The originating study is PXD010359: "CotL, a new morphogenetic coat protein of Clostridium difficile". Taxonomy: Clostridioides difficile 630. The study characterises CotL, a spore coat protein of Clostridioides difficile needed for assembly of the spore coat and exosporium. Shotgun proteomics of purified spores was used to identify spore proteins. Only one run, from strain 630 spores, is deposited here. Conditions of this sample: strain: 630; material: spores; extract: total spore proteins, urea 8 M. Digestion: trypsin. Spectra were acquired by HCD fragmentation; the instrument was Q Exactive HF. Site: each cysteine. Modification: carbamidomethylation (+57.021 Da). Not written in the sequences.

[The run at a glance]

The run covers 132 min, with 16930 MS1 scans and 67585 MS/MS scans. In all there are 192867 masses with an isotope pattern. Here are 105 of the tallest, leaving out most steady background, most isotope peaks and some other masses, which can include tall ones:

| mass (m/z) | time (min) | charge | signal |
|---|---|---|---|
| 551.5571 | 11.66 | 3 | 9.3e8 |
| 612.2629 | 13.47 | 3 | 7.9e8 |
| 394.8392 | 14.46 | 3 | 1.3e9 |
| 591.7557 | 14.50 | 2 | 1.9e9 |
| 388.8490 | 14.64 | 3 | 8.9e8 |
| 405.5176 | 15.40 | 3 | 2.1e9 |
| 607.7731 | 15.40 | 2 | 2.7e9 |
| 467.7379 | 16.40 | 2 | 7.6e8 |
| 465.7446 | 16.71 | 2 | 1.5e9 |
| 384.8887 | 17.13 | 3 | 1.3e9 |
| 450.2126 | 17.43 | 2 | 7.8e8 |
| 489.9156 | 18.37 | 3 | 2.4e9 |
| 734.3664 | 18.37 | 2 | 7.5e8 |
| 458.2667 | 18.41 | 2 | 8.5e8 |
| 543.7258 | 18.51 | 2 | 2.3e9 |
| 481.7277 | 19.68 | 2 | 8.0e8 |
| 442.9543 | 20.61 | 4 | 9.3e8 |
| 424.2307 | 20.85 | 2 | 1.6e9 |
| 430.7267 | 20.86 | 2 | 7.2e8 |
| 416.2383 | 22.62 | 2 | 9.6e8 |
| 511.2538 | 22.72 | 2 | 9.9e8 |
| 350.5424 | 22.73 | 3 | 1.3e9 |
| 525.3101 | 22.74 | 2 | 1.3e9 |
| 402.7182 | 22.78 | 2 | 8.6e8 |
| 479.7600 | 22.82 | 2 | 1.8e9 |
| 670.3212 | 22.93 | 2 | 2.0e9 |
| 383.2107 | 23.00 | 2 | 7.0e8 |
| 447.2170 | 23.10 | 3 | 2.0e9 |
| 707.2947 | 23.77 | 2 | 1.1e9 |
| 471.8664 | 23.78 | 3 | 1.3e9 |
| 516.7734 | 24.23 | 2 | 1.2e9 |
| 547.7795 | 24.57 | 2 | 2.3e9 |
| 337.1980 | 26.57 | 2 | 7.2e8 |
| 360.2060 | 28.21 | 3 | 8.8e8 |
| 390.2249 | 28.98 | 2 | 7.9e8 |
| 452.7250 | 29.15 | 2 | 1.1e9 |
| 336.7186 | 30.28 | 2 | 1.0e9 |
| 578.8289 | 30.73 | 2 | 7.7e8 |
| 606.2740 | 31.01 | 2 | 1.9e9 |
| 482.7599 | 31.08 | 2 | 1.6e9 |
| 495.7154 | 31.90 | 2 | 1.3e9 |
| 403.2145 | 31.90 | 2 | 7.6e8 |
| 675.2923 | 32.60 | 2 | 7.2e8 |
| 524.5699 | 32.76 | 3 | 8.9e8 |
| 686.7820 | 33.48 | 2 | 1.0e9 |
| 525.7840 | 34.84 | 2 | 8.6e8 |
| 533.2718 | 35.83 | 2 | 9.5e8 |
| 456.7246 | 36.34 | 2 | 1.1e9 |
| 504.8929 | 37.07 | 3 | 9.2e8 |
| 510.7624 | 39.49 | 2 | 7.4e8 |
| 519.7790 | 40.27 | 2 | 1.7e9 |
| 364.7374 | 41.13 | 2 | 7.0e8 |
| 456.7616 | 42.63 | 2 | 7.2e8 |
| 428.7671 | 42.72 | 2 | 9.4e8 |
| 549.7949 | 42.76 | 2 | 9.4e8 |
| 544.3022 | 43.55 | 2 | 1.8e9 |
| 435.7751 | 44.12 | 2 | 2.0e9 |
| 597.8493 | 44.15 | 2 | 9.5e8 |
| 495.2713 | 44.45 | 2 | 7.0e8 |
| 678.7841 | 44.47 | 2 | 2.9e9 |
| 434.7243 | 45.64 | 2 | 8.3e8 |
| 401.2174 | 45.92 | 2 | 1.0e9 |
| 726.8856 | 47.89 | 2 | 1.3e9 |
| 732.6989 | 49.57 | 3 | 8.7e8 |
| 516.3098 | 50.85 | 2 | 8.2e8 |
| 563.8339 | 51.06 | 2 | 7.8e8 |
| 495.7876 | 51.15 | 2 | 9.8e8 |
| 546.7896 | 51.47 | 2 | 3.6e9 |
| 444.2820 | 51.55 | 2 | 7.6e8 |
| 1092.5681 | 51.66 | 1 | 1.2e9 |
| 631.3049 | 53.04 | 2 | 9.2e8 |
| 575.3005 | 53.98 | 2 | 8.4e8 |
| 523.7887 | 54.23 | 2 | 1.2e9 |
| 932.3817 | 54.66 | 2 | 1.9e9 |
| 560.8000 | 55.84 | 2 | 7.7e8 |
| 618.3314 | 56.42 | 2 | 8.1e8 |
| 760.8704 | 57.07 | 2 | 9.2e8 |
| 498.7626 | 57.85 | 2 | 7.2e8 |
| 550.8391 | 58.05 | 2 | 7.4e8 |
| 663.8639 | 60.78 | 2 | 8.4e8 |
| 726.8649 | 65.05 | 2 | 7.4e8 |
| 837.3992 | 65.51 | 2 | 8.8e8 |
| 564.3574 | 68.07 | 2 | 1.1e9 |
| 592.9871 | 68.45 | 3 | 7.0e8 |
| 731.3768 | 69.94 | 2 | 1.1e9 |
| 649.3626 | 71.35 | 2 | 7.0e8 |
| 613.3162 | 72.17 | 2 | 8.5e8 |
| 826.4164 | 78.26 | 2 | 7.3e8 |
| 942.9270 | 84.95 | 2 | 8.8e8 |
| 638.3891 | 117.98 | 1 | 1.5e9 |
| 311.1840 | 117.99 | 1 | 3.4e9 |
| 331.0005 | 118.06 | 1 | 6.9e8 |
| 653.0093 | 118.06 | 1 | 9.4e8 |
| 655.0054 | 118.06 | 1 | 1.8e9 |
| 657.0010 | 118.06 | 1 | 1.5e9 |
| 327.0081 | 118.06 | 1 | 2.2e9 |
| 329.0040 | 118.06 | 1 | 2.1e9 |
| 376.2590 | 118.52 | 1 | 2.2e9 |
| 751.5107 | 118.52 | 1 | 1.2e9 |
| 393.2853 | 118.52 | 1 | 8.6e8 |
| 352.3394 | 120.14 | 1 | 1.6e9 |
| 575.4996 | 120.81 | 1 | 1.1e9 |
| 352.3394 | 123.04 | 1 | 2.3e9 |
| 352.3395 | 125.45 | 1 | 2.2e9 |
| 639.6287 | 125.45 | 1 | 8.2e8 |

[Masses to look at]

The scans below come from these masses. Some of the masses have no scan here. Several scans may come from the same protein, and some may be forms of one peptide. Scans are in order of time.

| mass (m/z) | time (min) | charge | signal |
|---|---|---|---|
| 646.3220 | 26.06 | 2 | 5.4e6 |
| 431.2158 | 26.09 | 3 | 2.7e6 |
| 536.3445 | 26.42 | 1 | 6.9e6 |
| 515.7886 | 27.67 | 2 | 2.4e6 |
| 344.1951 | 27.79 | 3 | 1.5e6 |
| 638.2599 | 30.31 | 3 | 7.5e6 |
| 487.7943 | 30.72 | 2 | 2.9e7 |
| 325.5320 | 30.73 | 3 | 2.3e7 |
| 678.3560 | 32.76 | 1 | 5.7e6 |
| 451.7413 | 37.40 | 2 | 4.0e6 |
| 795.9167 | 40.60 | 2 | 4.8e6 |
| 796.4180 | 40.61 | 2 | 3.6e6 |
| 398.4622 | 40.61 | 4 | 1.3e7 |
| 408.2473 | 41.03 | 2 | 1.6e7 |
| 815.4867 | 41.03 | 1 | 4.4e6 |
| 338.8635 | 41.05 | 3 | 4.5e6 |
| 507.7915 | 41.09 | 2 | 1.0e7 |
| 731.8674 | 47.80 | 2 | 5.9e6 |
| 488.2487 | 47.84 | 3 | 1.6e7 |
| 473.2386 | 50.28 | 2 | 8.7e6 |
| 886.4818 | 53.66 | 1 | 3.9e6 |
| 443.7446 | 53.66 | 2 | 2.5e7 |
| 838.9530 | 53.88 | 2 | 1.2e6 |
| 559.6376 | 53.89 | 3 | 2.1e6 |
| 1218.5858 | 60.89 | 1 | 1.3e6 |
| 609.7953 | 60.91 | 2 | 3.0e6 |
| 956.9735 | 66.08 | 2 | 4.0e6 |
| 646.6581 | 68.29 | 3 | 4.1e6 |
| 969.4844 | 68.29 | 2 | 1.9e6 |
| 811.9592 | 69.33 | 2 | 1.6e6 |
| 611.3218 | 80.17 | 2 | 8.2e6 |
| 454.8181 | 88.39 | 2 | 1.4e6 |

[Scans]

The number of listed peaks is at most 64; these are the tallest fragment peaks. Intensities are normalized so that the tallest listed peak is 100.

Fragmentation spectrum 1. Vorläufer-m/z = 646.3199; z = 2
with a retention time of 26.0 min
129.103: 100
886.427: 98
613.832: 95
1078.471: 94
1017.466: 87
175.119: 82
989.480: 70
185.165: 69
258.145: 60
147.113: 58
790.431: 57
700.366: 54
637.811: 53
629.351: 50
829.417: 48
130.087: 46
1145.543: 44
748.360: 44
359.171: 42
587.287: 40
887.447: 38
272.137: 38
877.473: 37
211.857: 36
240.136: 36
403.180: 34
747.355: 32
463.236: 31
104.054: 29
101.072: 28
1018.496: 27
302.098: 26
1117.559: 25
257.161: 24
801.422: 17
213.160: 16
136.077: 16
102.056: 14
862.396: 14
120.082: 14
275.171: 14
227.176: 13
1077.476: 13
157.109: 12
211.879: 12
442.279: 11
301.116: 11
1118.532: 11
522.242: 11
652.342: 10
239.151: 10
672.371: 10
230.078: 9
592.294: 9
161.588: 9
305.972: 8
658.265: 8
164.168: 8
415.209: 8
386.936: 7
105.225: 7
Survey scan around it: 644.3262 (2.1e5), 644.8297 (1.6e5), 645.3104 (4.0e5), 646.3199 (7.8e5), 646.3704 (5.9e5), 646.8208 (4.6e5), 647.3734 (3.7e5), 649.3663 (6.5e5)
Assignment: RSDEVIEGMQK
Confidence: 99%
Close rivals: none
Protein: Fumarate hydratase class I, subunit B (fumB, Q18AK1)
Peak assignments:
y1: 147.113
y2: 275.171
y4: 463.236
b3: 359.171
b5: 587.287
b6: 700.366
b7: 829.417
b7++: 415.209
b8: 886.427
b9: 1017.466
b10: 1145.543
y1-H2O: 129.103
y1-NH3: 130.087
y2-H2O: 257.161
y2-NH3: 258.145
y10-NH3: 1118.532
a6: 672.371
a9: 989.480
prec-NH3++: 637.811
imm(Q): 101.072
imm(E): 102.056
imm(M): 104.054

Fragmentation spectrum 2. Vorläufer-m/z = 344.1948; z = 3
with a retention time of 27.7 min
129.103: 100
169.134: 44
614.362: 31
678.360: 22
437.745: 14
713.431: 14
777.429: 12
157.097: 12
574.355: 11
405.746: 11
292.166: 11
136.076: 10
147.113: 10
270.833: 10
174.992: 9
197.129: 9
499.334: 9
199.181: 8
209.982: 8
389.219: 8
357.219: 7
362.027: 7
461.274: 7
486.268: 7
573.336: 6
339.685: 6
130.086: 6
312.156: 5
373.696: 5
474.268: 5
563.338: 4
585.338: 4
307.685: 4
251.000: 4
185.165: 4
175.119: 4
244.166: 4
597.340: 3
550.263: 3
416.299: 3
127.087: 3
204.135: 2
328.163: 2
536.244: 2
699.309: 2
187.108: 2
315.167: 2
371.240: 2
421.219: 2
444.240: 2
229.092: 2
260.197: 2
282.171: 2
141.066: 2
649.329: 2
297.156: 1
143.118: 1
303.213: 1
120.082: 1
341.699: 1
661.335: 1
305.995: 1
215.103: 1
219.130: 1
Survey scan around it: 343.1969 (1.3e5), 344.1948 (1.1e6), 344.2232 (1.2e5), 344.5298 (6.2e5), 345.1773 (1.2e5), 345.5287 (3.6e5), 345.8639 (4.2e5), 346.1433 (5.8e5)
Assignment: GVPVDM[Oxidation]LRK
Confidence: 99%
Close rivals: none
Protein: Fructose-1,6-bisphosphate aldolase (fba, Q188J1)
Peak assignments:
y1: 147.113
y2: 303.213
y3: 416.299
y4: 563.338
y4++: 282.171
y5: 678.360
y5++: 339.685
y6: 777.429
y6++: 389.219
y7++: 437.745
y7+++: 292.166
b2: 157.097
y1-NH3: 130.086
y4-CH4SO: 499.334
y5-CH4SO: 614.362
y5-NH3: 661.335
y5-CH4SO++: 307.685
y6-CH4SO: 713.431
y6-CH4SO++: 357.219
y7-CH4SO++: 405.746
a2: 129.103
int. VP-CO: 169.134
int. VD-CO: 187.108
int. VP: 197.129
int. VD: 215.103
int. PVD: 312.156

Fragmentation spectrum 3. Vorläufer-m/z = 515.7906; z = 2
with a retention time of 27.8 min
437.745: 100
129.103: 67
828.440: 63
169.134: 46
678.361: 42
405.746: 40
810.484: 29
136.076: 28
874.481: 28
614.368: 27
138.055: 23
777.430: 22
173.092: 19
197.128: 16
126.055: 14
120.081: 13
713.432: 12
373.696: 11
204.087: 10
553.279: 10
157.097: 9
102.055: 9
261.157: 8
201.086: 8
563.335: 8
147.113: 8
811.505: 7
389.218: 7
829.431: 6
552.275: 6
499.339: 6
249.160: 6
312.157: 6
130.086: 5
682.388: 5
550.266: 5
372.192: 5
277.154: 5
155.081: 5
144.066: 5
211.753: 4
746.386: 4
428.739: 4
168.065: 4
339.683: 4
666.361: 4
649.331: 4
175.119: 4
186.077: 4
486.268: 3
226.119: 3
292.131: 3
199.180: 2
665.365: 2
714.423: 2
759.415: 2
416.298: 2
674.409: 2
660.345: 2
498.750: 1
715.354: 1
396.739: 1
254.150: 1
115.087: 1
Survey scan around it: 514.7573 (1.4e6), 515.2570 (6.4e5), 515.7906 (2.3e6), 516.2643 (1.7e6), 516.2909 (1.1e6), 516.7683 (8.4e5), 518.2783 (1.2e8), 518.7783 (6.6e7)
Same neutral mass as scan 2, in a different charge state and at about the same time. Recurring here: scan 2's y1, y3, y4, y5, y5++, y6, y6++ and y7++.
Assignment: GVPVDM[Oxidation]LRK
Confidence: 99%
Close rivals: none
Protein: Fructose-1,6-bisphosphate aldolase (fba, Q188J1)
Peak assignments:
y1: 147.113
y3: 416.298
y4: 563.335
y5: 678.361
y5++: 339.683
y6: 777.430
y6++: 389.218
y7: 874.481
y7++: 437.745
b2: 157.097
b3: 254.150
y1-NH3: 130.086
y4-CH4SO: 499.339
y5-H2O: 660.345
y6-CH4SO: 713.432
y6-H2O: 759.415
y7-CH4SO: 810.484
y7-CH4SO++: 405.746
y7-H2O++: 428.739
a2: 129.103
int. PVD: 312.157

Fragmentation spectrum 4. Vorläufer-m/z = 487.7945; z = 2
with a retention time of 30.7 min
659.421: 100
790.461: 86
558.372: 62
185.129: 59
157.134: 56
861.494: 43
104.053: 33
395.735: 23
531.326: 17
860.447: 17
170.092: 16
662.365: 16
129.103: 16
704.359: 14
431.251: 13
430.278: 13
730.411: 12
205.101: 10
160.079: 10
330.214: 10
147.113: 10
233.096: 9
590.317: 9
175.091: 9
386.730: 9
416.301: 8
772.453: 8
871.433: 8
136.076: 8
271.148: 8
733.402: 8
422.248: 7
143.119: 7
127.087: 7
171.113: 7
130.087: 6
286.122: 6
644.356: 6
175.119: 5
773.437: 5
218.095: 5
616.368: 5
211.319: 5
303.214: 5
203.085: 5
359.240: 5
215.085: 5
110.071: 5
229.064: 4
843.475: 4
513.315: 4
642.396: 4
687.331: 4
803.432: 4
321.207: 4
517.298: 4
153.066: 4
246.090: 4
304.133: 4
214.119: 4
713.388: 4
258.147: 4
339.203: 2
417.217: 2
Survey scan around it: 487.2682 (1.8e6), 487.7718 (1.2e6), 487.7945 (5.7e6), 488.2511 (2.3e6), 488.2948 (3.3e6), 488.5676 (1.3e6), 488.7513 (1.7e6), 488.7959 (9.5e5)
Assignment: LAMTAAIRK
Confidence: 99%
Close rivals: none
Protein: Fructose-1,6-bisphosphate aldolase (fba, Q188J1)
Peak assignments:
y1: 147.113
y2: 303.214
y3: 416.301
y5: 558.372
y6: 659.421
y6++: 330.214
y7: 790.461
y7++: 395.735
y8: 861.494
y8++: 431.251
b2: 185.129
b4: 417.217
y1-H2O: 129.103
y1-NH3: 130.087
y6-NH3: 642.396
y6-H2O++: 321.207
y7-H2O: 772.453
y7-NH3: 773.437
y7-H2O++: 386.730
y8-H2O++: 422.248
a2: 157.134
int. AM-CO: 175.091
int. AM: 203.085
int. MT-CO: 205.101
int. MT-H2O: 215.085
int. MT: 233.096
int. AMT-H2O: 286.122
int. AMT: 304.133
imm(M): 104.053

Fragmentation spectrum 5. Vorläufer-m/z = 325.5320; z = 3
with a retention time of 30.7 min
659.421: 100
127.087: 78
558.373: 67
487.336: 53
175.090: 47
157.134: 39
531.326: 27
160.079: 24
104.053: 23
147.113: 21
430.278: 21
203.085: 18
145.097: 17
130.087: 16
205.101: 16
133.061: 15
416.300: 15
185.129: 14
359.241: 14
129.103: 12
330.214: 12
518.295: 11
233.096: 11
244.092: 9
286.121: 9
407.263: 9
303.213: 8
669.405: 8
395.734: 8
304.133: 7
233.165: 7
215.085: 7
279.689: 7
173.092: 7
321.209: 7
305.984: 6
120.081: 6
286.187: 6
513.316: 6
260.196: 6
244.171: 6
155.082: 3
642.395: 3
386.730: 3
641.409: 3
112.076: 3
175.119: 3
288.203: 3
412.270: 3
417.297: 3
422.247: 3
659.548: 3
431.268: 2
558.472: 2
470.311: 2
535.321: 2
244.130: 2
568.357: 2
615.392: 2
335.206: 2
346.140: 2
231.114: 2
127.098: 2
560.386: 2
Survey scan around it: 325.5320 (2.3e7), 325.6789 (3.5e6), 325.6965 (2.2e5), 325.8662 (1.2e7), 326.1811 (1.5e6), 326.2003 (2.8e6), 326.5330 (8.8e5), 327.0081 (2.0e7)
The same neutral mass as scan 4, in a different charge state and at about the same time. Shared peaks include that scan's b2, y1, y2, y3, y5, y6, y6++ and y7++.
Assignment: LAMTAAIRK
Confidence: 99%
Close rivals: none
Protein: Fructose-1,6-bisphosphate aldolase (fba, Q188J1)
Peak assignments:
y1: 147.113
y2: 303.213
y3: 416.300
y4: 487.336
y4++: 244.171
y5: 558.373
y5++: 279.689
y6: 659.421
y6++: 330.214
y7++: 395.734
b2: 185.129
y1-H2O: 129.103
y1-NH3: 130.087
y2-NH3: 286.187
y4-NH3: 470.311
y6-H2O: 641.409
y6-NH3: 642.395
y6-H2O++: 321.209
y7-H2O++: 386.730
y8-H2O++: 422.247
a2: 157.134
int. TA-CO: 145.097
int. TA-H2O: 155.082
int. TA: 173.092
int. AM-CO: 175.090
int. AM: 203.085
int. MT-CO: 205.101
int. MT-H2O: 215.085
int. MT: 233.096
int. TAA: 244.130
int. AMT-H2O: 286.121
int. AMT: 304.133
int. AAIR: 412.270
imm(M): 104.053

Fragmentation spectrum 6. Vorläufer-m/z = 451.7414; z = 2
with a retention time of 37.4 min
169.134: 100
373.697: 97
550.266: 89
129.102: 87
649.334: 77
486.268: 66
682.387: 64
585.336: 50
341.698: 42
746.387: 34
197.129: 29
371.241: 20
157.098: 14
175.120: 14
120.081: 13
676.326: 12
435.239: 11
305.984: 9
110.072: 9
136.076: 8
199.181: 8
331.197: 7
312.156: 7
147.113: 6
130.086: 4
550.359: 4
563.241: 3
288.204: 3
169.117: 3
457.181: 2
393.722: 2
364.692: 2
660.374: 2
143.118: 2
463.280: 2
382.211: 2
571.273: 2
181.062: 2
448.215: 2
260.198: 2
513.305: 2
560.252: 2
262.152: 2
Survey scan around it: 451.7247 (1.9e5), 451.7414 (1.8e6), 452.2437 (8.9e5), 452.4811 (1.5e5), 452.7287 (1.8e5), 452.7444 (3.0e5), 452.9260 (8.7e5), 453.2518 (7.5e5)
Compared with scan 2, the neutral mass is about 128.09 Da lighter. Recurring here: that scan's b2. Moved by the same mass: that scan's y2 to 175.120 (y1 here), y3 to 288.204 (y2 here), y4 to 435.239 (y3 here), y5 to 550.266 (y4 here), y6 to 649.334 (y5 here).
Assignment: GVPVDM[Oxidation]LR
Confidence: 99%
Close rivals: none
Protein: Fructose-1,6-bisphosphate aldolase (fba, Q188J1)
Peak assignments:
y1: 175.120
y2: 288.204
y3: 435.239
y4: 550.266
y5: 649.334
y6: 746.387
y6++: 373.697
b2: 157.098
y3-CH4SO: 371.241
y4-CH4SO: 486.268
y5-CH4SO: 585.336
y6-CH4SO: 682.387
y6-CH4SO++: 341.698
y6-H2O++: 364.692
a2: 129.102
int. VP-CO: 169.134
int. VP: 197.129
int. PVD: 312.156

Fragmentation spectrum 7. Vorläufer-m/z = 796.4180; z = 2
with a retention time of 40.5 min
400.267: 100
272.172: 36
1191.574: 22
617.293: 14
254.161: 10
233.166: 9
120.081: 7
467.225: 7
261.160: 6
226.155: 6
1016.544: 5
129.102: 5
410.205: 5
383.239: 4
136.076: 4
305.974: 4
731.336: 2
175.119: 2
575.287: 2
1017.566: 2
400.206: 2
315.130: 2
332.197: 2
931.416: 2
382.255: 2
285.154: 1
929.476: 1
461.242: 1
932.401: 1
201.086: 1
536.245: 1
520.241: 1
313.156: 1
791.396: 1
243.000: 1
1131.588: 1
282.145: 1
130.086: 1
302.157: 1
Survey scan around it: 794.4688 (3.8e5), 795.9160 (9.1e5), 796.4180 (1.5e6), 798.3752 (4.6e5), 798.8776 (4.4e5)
Assignment: FLAENPKEFDPRK picked at isotope +1
Confidence: 99%
Close rivals: none
Protein: Fructose-1,6-bisphosphate aldolase (fba, Q188J1)
Peak assignments:
y3: 400.267
y6: 791.396
y8: 1016.544
b2: 261.160
b3: 332.197
b4: 461.242
b5: 575.287
b8: 929.476
b10: 1191.574
y1-H2O: 129.102
y1-NH3: 130.086
y3-H2O: 382.255
y3-NH3: 383.239
a2: 233.166
int. AE: 201.086
int. PK: 226.155
int. PR: 254.161
int. AEN: 315.130
int. KEFD: 520.241
int. PKEFD: 617.293
imm(F): 120.081

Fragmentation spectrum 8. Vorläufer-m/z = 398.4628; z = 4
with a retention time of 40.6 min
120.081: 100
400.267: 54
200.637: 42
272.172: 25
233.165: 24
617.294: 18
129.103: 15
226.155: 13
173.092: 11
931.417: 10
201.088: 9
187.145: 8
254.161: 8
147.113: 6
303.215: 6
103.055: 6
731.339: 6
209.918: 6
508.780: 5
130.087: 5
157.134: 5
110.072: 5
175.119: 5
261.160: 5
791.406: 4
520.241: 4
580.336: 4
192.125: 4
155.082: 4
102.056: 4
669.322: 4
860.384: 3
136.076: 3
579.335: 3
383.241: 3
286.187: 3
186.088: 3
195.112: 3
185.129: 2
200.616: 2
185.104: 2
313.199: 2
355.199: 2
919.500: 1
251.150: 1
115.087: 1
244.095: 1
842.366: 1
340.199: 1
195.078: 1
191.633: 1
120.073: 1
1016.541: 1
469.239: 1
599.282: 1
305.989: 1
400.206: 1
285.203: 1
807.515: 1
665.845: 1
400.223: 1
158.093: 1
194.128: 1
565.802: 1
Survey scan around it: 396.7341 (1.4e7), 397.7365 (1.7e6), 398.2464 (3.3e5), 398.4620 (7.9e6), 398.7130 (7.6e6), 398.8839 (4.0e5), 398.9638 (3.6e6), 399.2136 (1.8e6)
Assignment: FLAENPKEFDPRK
Confidence: 99%
Close rivals: none
Protein: Fructose-1,6-bisphosphate aldolase (fba, Q188J1)
Peak assignments:
y1: 147.113
y2: 303.215
y3: 400.267
y3++: 200.637
y6: 791.406
y7: 919.500
y8++: 508.780
y9++: 565.802
y11++: 665.845
b2: 261.160
y1-H2O: 129.103
y1-NH3: 130.087
y2-H2O: 285.203
y2-NH3: 286.187
y3-NH3: 383.241
y3-NH3++: 192.125
a2: 233.165
int. LA-CO: 157.134
int. AE-CO: 173.092
int. LA: 185.129
int. AE: 201.088
int. PK: 226.155
int. EN: 244.095
int. PR: 254.161
int. NPK: 340.199
int. PKE: 355.199
int. ENPK: 469.239
int. KEFD: 520.241
int. PKEFD: 617.294
imm(E): 102.056
imm(F): 120.081

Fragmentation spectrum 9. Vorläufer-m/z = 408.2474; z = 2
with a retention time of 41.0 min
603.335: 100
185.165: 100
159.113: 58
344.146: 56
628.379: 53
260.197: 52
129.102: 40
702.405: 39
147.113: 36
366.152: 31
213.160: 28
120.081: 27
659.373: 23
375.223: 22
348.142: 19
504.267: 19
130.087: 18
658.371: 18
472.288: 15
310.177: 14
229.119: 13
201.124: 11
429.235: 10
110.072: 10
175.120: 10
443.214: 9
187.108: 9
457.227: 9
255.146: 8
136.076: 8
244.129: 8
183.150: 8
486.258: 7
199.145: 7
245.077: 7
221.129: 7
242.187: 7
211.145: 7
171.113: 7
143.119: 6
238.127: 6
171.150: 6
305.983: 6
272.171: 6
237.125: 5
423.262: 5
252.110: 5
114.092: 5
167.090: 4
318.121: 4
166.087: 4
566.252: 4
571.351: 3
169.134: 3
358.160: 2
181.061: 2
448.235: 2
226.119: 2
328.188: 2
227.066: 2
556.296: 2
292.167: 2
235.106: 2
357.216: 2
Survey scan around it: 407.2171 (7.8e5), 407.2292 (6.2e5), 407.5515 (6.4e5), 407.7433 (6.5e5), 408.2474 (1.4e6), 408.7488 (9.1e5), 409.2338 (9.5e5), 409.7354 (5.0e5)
Assignment: IVVEDLK
Confidence: 99%
Close rivals: none
Protein: Fumarate hydratase class I, subunit B (fumB, Q18AK1)
Peak assignments:
y1: 147.113
y2: 260.197
y3: 375.223
y4: 504.267
y5: 603.335
y6: 702.405
b2: 213.160
b5: 556.296
y1-H2O: 129.102
y1-NH3: 130.087
y2-H2O: 242.187
y3-H2O: 357.216
y4-H2O: 486.258
b4-H2O: 423.262
a2: 185.165
int. VV-CO: 171.150
int. VV: 199.145
int. VE-CO: 201.124
int. ED-H2O: 227.066
int. VE: 229.119
int. ED: 245.077
int. VVE-H2O: 310.177
int. VVE: 328.188
int. VED: 344.146
int. EDL: 358.160
int. VVED: 443.214
int. VEDL: 457.227

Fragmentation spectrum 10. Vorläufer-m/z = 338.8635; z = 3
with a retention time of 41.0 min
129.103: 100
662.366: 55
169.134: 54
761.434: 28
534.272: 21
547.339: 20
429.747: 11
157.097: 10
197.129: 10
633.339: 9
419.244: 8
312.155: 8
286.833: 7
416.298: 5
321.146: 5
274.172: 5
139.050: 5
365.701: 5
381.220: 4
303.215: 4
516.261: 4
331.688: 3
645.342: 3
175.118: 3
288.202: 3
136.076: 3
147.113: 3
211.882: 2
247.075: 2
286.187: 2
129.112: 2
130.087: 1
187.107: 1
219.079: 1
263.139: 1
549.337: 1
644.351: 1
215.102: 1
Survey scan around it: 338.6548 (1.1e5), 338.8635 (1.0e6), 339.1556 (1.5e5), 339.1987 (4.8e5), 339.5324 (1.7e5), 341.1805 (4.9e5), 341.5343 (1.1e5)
Compared with scan 2, the neutral mass is about 15.99 Da lighter. The peaks in common include that scan's b2, y1, y2 and y3. Shifted by that mass, divided by the ion's charge: that scan's y4 to 547.339, y4++ to 274.172, y5 to 662.366, y5++ to 331.688, y6 to 761.434.
Assignment: GVPVDMLRK
Confidence: 99%
Close rivals: none
Protein: Fructose-1,6-bisphosphate aldolase (fba, Q188J1)
Peak assignments:
y1: 147.113
y2: 303.215
y3: 416.298
y4: 547.339
y4++: 274.172
y5: 662.366
y5++: 331.688
y6: 761.434
y6++: 381.220
y7++: 429.747
y7+++: 286.833
b2: 157.097
y1-NH3: 130.087
y2-NH3: 286.187
y5-H2O: 644.351
y5-NH3: 645.342
a2: 129.103
int. VP-CO: 169.134
int. VD-CO: 187.107
int. VP: 197.129
int. VD: 215.102
int. DM-CO: 219.079
int. DM: 247.075
int. PVD: 312.155
int. DMLR: 516.261
imm(R): 129.112

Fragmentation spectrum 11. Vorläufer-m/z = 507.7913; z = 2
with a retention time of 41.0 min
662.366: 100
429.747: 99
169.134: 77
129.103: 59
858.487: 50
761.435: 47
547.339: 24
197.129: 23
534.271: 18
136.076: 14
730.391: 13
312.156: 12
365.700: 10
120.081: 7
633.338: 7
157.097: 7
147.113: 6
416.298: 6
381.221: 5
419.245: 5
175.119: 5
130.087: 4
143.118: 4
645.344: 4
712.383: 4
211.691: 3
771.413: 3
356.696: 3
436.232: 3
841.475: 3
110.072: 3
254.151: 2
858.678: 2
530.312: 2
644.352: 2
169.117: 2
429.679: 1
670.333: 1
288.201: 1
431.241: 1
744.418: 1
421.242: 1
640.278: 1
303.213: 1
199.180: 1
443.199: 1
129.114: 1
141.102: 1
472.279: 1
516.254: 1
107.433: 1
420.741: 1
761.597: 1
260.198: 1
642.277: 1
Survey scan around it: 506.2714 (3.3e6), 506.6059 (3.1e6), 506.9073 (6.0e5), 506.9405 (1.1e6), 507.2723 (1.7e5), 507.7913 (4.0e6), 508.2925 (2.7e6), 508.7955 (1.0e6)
The same neutral mass as scan 10, at another charge and at about the same time. Shared peaks include scan 10's y1, y2, y3, y4, y5, y6, y6++ and y7++.
Assignment: GVPVDMLRK
Confidence: 99%
Close rivals: none
Protein: Fructose-1,6-bisphosphate aldolase (fba, Q188J1)
Peak assignments:
y1: 147.113
y2: 303.213
y3: 416.298
y4: 547.339
y5: 662.366
y6: 761.435
y6++: 381.221
y7: 858.487
y7++: 429.747
b2: 157.097
b3: 254.151
y1-NH3: 130.087
y4-NH3: 530.312
y5-H2O: 644.352
y5-NH3: 645.344
y7-H2O++: 420.741
a2: 129.103
int. VP-CO: 169.134
int. VP: 197.129
int. PVD: 312.156
int. PVDM: 443.199
int. PVDMLR: 712.383
imm(R): 129.114

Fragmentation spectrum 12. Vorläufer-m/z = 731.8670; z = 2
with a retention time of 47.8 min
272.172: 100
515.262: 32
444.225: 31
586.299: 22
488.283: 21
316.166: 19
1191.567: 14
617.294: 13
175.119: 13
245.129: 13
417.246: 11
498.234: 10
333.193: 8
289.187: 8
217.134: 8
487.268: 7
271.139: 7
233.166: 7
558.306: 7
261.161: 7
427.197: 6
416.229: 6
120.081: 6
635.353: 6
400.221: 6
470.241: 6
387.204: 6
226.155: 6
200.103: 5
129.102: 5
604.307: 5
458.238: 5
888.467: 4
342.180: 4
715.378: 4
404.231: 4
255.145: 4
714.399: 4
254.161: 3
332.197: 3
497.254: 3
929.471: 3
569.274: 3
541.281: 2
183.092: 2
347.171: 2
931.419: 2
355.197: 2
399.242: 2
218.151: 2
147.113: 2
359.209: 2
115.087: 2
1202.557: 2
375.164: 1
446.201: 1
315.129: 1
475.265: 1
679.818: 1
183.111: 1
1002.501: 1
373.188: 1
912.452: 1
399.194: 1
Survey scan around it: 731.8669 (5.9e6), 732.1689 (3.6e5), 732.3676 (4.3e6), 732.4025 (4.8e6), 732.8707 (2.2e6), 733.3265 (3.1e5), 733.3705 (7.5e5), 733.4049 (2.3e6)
Assignment: FLAENPKEFDPR
Confidence: 99%
Close rivals: none
Protein: Fructose-1,6-bisphosphate aldolase (fba, Q188J1)
Peak assignments:
y1: 175.119
y2: 272.172
y3: 387.204
y7: 888.467
y8: 1002.501
b2: 261.161
b3: 332.197
b8: 929.471
b10: 1191.567
y2-H2O: 254.161
y2-NH3: 255.145
b8-NH3: 912.452
a2: 233.166
int. AEN: 315.129
int. PKE: 355.197
int. PKEFD: 617.294
imm(F): 120.081

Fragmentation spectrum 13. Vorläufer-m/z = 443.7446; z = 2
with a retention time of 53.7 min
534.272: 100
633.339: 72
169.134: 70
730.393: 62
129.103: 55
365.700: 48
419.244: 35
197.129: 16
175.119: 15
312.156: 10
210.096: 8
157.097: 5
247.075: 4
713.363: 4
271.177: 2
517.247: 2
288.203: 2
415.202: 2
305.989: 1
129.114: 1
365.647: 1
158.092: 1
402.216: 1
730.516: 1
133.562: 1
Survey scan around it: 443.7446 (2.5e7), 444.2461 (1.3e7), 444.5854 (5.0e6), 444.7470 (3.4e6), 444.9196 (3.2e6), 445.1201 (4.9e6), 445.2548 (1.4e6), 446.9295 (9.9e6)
Compared with scan 6, this peptide measures about 15.99 Da lighter. Recurring here: scan 6's b2, y1 and y2. Shifted by that mass, divided by the ion's charge: that scan's y3 to 419.244, y4 to 534.272, y5 to 633.339, y6 to 730.393, y6++ to 365.700.
Assignment: GVPVDMLR
Confidence: 99%
Close rivals: none
Protein: Fructose-1,6-bisphosphate aldolase (fba, Q188J1)
Peak assignments:
y1: 175.119
y2: 288.203
y3: 419.244
y4: 534.272
y5: 633.339
y6: 730.393
y6++: 365.700
b2: 157.097
y1-NH3: 158.092
y2-NH3: 271.177
y3-NH3: 402.216
y4-NH3: 517.247
y6-NH3: 713.363
a2: 129.103
int. VP-CO: 169.134
int. VP: 197.129
int. DM: 247.075
int. PVD: 312.156
imm(R): 129.114

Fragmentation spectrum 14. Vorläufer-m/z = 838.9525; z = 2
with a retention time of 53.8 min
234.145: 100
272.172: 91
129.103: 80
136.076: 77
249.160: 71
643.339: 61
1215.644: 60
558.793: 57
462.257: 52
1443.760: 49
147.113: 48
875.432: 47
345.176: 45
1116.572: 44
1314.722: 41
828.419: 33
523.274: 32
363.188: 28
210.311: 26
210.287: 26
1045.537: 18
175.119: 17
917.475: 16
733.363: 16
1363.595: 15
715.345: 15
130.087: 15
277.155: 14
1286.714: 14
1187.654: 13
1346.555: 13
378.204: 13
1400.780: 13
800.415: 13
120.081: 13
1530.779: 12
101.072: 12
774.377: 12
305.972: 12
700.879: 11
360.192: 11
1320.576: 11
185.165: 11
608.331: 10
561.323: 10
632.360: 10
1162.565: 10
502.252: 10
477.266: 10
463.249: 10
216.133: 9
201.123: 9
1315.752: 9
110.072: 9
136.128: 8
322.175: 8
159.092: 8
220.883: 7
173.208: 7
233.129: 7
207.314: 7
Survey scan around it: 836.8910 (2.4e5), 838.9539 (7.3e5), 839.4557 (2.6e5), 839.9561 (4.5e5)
Assignment: YIGAGRDAIQAVVESK
Confidence: 99%
Close rivals: none
Protein: Fructose-1,6-bisphosphate aldolase (fba, Q188J1)
Peak assignments:
y1: 147.113
y2: 234.145
y3: 363.188
y4: 462.257
y5: 561.323
y6: 632.360
y14++: 700.879
b2: 277.155
b7: 733.363
b9: 917.475
b10: 1045.537
b10++: 523.274
b11: 1116.572
b11++: 558.793
b12: 1215.644
b12++: 608.331
b13: 1314.722
b14: 1443.760
b15: 1530.779
y1-H2O: 129.103
y1-NH3: 130.087
y2-H2O: 216.133
y3-H2O: 345.176
b7-H2O: 715.345
a2: 249.160
a12: 1187.654
a13: 1286.714
imm(Q): 101.072
imm(Y): 136.076

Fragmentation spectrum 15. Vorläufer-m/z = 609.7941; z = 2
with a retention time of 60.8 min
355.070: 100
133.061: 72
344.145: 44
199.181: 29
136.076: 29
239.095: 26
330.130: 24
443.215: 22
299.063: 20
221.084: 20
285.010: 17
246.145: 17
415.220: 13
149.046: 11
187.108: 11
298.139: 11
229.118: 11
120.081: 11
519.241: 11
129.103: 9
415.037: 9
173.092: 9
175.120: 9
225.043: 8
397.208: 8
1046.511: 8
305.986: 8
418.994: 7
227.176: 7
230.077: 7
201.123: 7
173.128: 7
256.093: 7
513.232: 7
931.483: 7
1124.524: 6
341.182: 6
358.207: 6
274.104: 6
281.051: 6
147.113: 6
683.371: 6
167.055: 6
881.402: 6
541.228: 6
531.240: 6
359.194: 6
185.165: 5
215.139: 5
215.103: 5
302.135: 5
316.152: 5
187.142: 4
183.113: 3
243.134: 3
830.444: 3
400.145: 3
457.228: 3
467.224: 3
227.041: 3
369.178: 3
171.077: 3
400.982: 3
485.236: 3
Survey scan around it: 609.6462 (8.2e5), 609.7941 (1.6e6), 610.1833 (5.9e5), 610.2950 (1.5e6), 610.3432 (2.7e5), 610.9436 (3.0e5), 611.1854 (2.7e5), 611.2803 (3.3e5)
Assignment: IDDVLGSAN[Deamidated]SIN
Confidence: 98%
Close rivals: none
Protein: Fructose-1,6-bisphosphate aldolase (fba, Q188J1)
Peak assignments:
y1: 133.061
y2: 246.145
y5: 519.241
b2: 229.118
b3: 344.145
b4: 443.215
a2: 201.123
a3: 316.152
a4: 415.220
int. SAN[Deamidated]-H2O: 256.093
int. SAN[Deamidated]: 274.104
int. DDV: 330.130

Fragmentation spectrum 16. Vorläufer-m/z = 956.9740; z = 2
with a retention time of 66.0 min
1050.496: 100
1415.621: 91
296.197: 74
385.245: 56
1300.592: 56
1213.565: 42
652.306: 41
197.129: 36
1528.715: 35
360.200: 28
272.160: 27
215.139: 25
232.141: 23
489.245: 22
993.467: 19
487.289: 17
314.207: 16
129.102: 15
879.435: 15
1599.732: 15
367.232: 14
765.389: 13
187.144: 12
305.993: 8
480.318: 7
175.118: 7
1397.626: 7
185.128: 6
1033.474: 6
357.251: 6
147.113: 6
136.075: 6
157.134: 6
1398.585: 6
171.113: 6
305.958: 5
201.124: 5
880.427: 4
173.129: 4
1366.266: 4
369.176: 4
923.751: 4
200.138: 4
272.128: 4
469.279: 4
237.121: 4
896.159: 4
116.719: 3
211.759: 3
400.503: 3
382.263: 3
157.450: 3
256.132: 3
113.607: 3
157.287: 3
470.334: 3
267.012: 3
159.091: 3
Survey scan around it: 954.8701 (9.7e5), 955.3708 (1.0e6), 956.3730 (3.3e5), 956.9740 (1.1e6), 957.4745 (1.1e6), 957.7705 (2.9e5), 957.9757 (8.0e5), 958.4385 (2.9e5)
Assignment: LTVAIDSYGNNIYEQGR
Confidence: 99%
Close rivals: none
Protein: Fumarate hydratase class I, subunit B (fumB, Q18AK1)
Peak assignments:
y1: 175.118
y2: 232.141
y3: 360.200
y4: 489.245
y5: 652.306
y6: 765.389
y7: 879.435
y8: 993.467
y9: 1050.496
y10: 1213.565
y11: 1300.592
y12: 1415.621
y13: 1528.715
y14: 1599.732
b2: 215.139
b3: 314.207
b4: 385.245
y9-NH3: 1033.474
y12-NH3: 1398.585
b2-H2O: 197.129
b3-H2O: 296.197
b4-H2O: 367.232
b5-H2O: 480.318
a2: 187.144
a4: 357.251
int. AI-CO: 157.134
int. VA: 171.113
int. TV-CO: 173.129
int. AI: 185.128
int. TV: 201.124
int. TVA: 272.160
imm(Y): 136.075

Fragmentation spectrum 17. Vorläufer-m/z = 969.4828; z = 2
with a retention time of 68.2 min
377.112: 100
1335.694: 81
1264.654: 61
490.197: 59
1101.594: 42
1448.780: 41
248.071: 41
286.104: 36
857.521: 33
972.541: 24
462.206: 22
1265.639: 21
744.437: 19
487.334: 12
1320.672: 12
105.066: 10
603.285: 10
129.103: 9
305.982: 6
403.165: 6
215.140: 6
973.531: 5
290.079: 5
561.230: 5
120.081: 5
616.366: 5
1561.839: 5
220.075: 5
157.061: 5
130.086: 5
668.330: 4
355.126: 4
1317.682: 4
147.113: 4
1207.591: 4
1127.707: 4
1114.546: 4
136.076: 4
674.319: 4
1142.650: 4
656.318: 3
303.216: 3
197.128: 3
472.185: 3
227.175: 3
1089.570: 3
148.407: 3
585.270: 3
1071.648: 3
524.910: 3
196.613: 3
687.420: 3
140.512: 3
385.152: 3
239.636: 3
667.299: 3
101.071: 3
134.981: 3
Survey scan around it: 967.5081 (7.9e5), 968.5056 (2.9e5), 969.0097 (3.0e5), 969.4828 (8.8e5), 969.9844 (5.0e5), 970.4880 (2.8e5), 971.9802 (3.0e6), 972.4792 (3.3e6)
Assignment: SCEIIAYEDLGAEAIRK
Confidence: 99%
Close rivals: none
Protein: Fumarate hydratase class I, subunit B (fumB, Q18AK1)
Peak assignments:
y1: 147.113
y2: 303.216
y4: 487.334
y6: 687.420
y7: 744.437
y8: 857.521
y9: 972.541
y10: 1101.594
y11: 1264.654
y12: 1335.694
y13: 1448.780
b2: 248.071
b3: 377.112
b4: 490.197
b5: 603.285
b6: 674.319
y1-H2O: 129.103
y1-NH3: 130.086
y12-H2O: 1317.682
b4-H2O: 472.185
b5-H2O: 585.270
a2: 220.075
a4: 462.206
int. II: 227.175
int. CE: 290.079
int. CEI-H2O: 385.152
int. CEI: 403.165
imm(Y): 136.076

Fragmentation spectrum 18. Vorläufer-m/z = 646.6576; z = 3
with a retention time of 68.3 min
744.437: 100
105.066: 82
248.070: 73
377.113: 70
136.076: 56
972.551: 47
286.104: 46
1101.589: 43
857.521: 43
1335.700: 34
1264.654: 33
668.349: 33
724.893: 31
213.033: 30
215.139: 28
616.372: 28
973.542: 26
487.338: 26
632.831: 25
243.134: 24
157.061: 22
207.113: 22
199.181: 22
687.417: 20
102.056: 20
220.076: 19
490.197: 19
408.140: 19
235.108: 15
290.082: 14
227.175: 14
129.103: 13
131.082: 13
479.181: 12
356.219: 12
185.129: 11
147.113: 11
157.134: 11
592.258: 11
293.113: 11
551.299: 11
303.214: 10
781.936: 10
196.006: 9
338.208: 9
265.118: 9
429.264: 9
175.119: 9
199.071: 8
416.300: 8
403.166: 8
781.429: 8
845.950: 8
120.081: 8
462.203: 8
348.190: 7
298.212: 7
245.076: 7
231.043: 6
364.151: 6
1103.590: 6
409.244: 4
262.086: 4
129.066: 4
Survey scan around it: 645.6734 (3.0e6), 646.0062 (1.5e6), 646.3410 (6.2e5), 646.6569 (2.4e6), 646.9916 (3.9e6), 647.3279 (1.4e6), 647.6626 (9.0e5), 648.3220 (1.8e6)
The same neutral mass as scan 17, at another charge and at about the same time. Recurring here: that scan's y4, y6, y7, y8, y9, y10, y11 and y12.
Assignment: SCEIIAYEDLGAEAIRK
Confidence: 99%
Close rivals: none
Protein: Fumarate hydratase class I, subunit B (fumB, Q18AK1)
Peak assignments:
y1: 147.113
y2: 303.214
y3: 416.300
y4: 487.338
y5: 616.372
y6: 687.417
y7: 744.437
y8: 857.521
y8++: 429.264
y9: 972.551
y10: 1101.589
y10++: 551.299
y11: 1264.654
y11++: 632.831
y12: 1335.700
y12++: 668.349
y13++: 724.893
y14++: 781.429
y15++: 845.950
b2: 248.070
b3: 377.113
b4: 490.197
y1-H2O: 129.103
a2: 220.076
a4: 462.203
int. GA: 129.066
int. IA-CO: 157.134
int. IA: 185.129
int. II-CO: 199.181
int. AY-CO: 207.113
int. EI-CO: 215.139
int. II: 227.175
int. AY: 235.108
int. EI: 243.134
int. ED: 245.076
int. CE-CO: 262.086
int. YE-CO: 265.118
int. CE: 290.082
int. YE: 293.113
int. IIA: 298.212
int. EII-H2O: 338.208
int. IAY: 348.190
int. EII: 356.219
int. AYE: 364.151
int. CEI: 403.166
int. YED: 408.140
int. AYED: 479.181
imm(E): 102.056
imm(Y): 136.076
y14++ 13C: 781.936

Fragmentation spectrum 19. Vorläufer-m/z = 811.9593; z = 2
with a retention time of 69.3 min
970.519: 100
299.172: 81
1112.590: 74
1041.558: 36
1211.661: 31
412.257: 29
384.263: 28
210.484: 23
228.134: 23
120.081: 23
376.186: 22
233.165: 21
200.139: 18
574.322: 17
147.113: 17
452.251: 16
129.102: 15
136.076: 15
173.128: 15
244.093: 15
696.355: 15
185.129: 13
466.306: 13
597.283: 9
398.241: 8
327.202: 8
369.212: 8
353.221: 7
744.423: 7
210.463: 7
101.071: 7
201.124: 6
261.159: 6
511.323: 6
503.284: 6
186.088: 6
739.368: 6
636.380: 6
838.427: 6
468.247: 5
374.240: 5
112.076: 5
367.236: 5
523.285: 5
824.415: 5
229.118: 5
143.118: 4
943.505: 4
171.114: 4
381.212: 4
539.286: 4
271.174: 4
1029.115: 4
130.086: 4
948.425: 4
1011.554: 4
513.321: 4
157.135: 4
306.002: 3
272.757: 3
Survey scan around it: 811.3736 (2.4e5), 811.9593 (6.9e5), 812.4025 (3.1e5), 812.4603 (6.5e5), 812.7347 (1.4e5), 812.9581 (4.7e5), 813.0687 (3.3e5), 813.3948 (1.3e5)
Assignment: LANLVAAPEGIAEVQK
Confidence: 99%
Close rivals: none
Protein: Uracil phosphoribosyltransferase (upp, Q180X8)
Peak assignments:
y1: 147.113
y3: 374.240
y4: 503.284
y5: 574.322
y7: 744.423
y9: 970.519
y10: 1041.558
y11: 1112.590
y12: 1211.661
b2: 185.129
b3: 299.172
b4: 412.257
b5: 511.323
y1-H2O: 129.102
y1-NH3: 130.086
b7-NH3: 636.380
a2: 157.135
a3: 271.174
a4: 384.263
int. VA-CO: 143.118
int. VA: 171.114
int. AN: 186.088
int. NL-CO: 200.139
int. EV-CO: 201.124
int. NL: 228.134
int. EV: 229.118
int. NLV: 327.202
int. ANLV: 398.241
int. PEGIA: 468.247
imm(Q): 101.071

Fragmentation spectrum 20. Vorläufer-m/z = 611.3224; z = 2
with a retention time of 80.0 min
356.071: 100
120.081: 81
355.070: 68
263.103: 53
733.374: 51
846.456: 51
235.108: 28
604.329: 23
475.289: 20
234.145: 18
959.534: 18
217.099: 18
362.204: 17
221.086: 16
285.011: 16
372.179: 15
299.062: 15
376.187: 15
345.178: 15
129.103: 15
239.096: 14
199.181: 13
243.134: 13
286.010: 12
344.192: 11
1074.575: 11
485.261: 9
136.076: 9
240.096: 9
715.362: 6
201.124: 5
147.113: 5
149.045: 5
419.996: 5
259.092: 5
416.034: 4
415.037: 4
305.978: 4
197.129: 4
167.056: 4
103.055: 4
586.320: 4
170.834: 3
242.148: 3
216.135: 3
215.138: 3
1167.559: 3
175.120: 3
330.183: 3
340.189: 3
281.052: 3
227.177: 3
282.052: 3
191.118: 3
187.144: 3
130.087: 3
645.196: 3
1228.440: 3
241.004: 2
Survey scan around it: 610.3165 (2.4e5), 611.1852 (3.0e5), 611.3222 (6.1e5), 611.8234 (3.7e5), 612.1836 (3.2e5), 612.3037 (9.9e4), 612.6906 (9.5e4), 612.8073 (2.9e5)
Assignment: FDILEEIQSK
Confidence: 99%
Close rivals: none
Protein: Fructose-1,6-bisphosphate aldolase (fba, Q188J1)
Peak assignments:
y1: 147.113
y2: 234.145
y3: 362.204
y4: 475.289
y5: 604.329
y6: 733.374
y7: 846.456
y8: 959.534
y9: 1074.575
b2: 263.103
b3: 376.187
y1-H2O: 129.103
y1-NH3: 130.087
y2-H2O: 216.135
y3-H2O: 344.192
y3-NH3: 345.178
y5-H2O: 586.320
y6-H2O: 715.362
a2: 235.108
int. IL-CO: 199.181
int. LE-CO: 215.138
int. IL: 227.177
int. IQ: 242.148
int. LE: 243.134
int. EE: 259.092
int. LEE: 372.179
int. ILEE: 485.261
imm(F): 120.081

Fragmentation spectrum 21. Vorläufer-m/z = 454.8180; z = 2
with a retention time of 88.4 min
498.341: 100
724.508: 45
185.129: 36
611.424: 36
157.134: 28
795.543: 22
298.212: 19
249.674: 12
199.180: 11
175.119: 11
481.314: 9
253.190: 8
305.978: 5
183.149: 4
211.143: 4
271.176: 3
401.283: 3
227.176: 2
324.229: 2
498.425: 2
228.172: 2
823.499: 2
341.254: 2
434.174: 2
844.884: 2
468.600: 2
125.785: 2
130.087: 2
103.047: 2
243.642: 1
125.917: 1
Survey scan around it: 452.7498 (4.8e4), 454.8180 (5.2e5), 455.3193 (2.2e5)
Assignment: LAIIPILR
Confidence: 99%
Close rivals: none
Protein: Uracil phosphoribosyltransferase (upp, Q180X8)
Peak assignments:
y1: 175.119
y3: 401.283
y4: 498.341
y4++: 249.674
y5: 611.424
y6: 724.508
y7: 795.543
b2: 185.129
b3: 298.212
y2-NH3: 271.176
y4-NH3: 481.314
a2: 157.134
int. IP-CO: 183.149
int. II-CO: 199.180
int. IP: 211.143
int. II: 227.176
int. IIP: 324.229

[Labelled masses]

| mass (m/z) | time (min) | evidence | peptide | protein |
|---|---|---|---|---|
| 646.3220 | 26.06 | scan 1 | RSDEVIEGMQK | fumB |
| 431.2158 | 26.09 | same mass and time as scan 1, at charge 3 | RSDEVIEGMQK | fumB |
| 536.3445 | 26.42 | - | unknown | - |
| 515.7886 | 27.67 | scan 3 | GVPVDM[Oxidation]LRK | fba |
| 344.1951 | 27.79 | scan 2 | GVPVDM[Oxidation]LRK | fba |
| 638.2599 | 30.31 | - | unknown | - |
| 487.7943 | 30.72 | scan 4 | LAMTAAIRK | fba |
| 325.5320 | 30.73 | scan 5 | LAMTAAIRK | fba |
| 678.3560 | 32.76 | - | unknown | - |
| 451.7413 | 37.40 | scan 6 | GVPVDM[Oxidation]LR | fba |
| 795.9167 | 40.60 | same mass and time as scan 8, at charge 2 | FLAENPKEFDPRK | fba |
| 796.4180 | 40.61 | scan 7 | FLAENPKEFDPRK picked at isotope +1 | fba |
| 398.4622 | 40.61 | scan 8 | FLAENPKEFDPRK | fba |
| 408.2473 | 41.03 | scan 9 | IVVEDLK | fumB |
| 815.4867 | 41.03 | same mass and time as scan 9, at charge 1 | IVVEDLK | fumB |
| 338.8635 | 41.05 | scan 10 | GVPVDMLRK | fba |
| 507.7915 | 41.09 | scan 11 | GVPVDMLRK | fba |
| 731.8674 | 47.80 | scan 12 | FLAENPKEFDPR | fba |
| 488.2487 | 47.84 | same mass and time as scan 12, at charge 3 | FLAENPKEFDPR | fba |
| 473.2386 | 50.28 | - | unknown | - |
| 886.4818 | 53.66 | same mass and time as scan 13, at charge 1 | GVPVDMLR | fba |
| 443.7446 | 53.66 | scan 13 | GVPVDMLR | fba |
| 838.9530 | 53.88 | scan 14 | YIGAGRDAIQAVVESK | fba |
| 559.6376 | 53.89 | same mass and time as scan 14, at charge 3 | YIGAGRDAIQAVVESK | fba |
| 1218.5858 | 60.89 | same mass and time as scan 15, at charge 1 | IDDVLGSAN[Deamidated]SIN | fba |
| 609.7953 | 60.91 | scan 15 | IDDVLGSAN[Deamidated]SIN | fba |
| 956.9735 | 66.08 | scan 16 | LTVAIDSYGNNIYEQGR | fumB |
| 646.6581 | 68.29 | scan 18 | SCEIIAYEDLGAEAIRK | fumB |
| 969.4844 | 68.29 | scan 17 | SCEIIAYEDLGAEAIRK | fumB |
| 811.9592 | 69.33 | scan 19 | LANLVAAPEGIAEVQK | upp |
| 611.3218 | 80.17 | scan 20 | FDILEEIQSK | fba |
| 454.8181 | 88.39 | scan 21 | LAIIPILR | upp |

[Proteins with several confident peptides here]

- Scans 1, 9, 16, 17 and 18: 4 peptides of Fumarate hydratase class I, subunit B (fumB, Q18AK1). These scans cover residues 104-114 and 136-176 of its 182 residues.
- Scans 2, 3, 4, 5, 6, 7, 8, 10, 11, 12, 13, 14, 15 and 20: 8 peptides of Fructose-1,6-bisphosphate aldolase (fba, Q188J1). These scans cover residues 191-200, 234-242 and 259-308 of its 308 residues.
- Scans 19 and 21: 2 peptides of Uracil phosphoribosyltransferase (upp, Q180X8). These scans cover residues 72-79 and 157-172 of its 209 residues.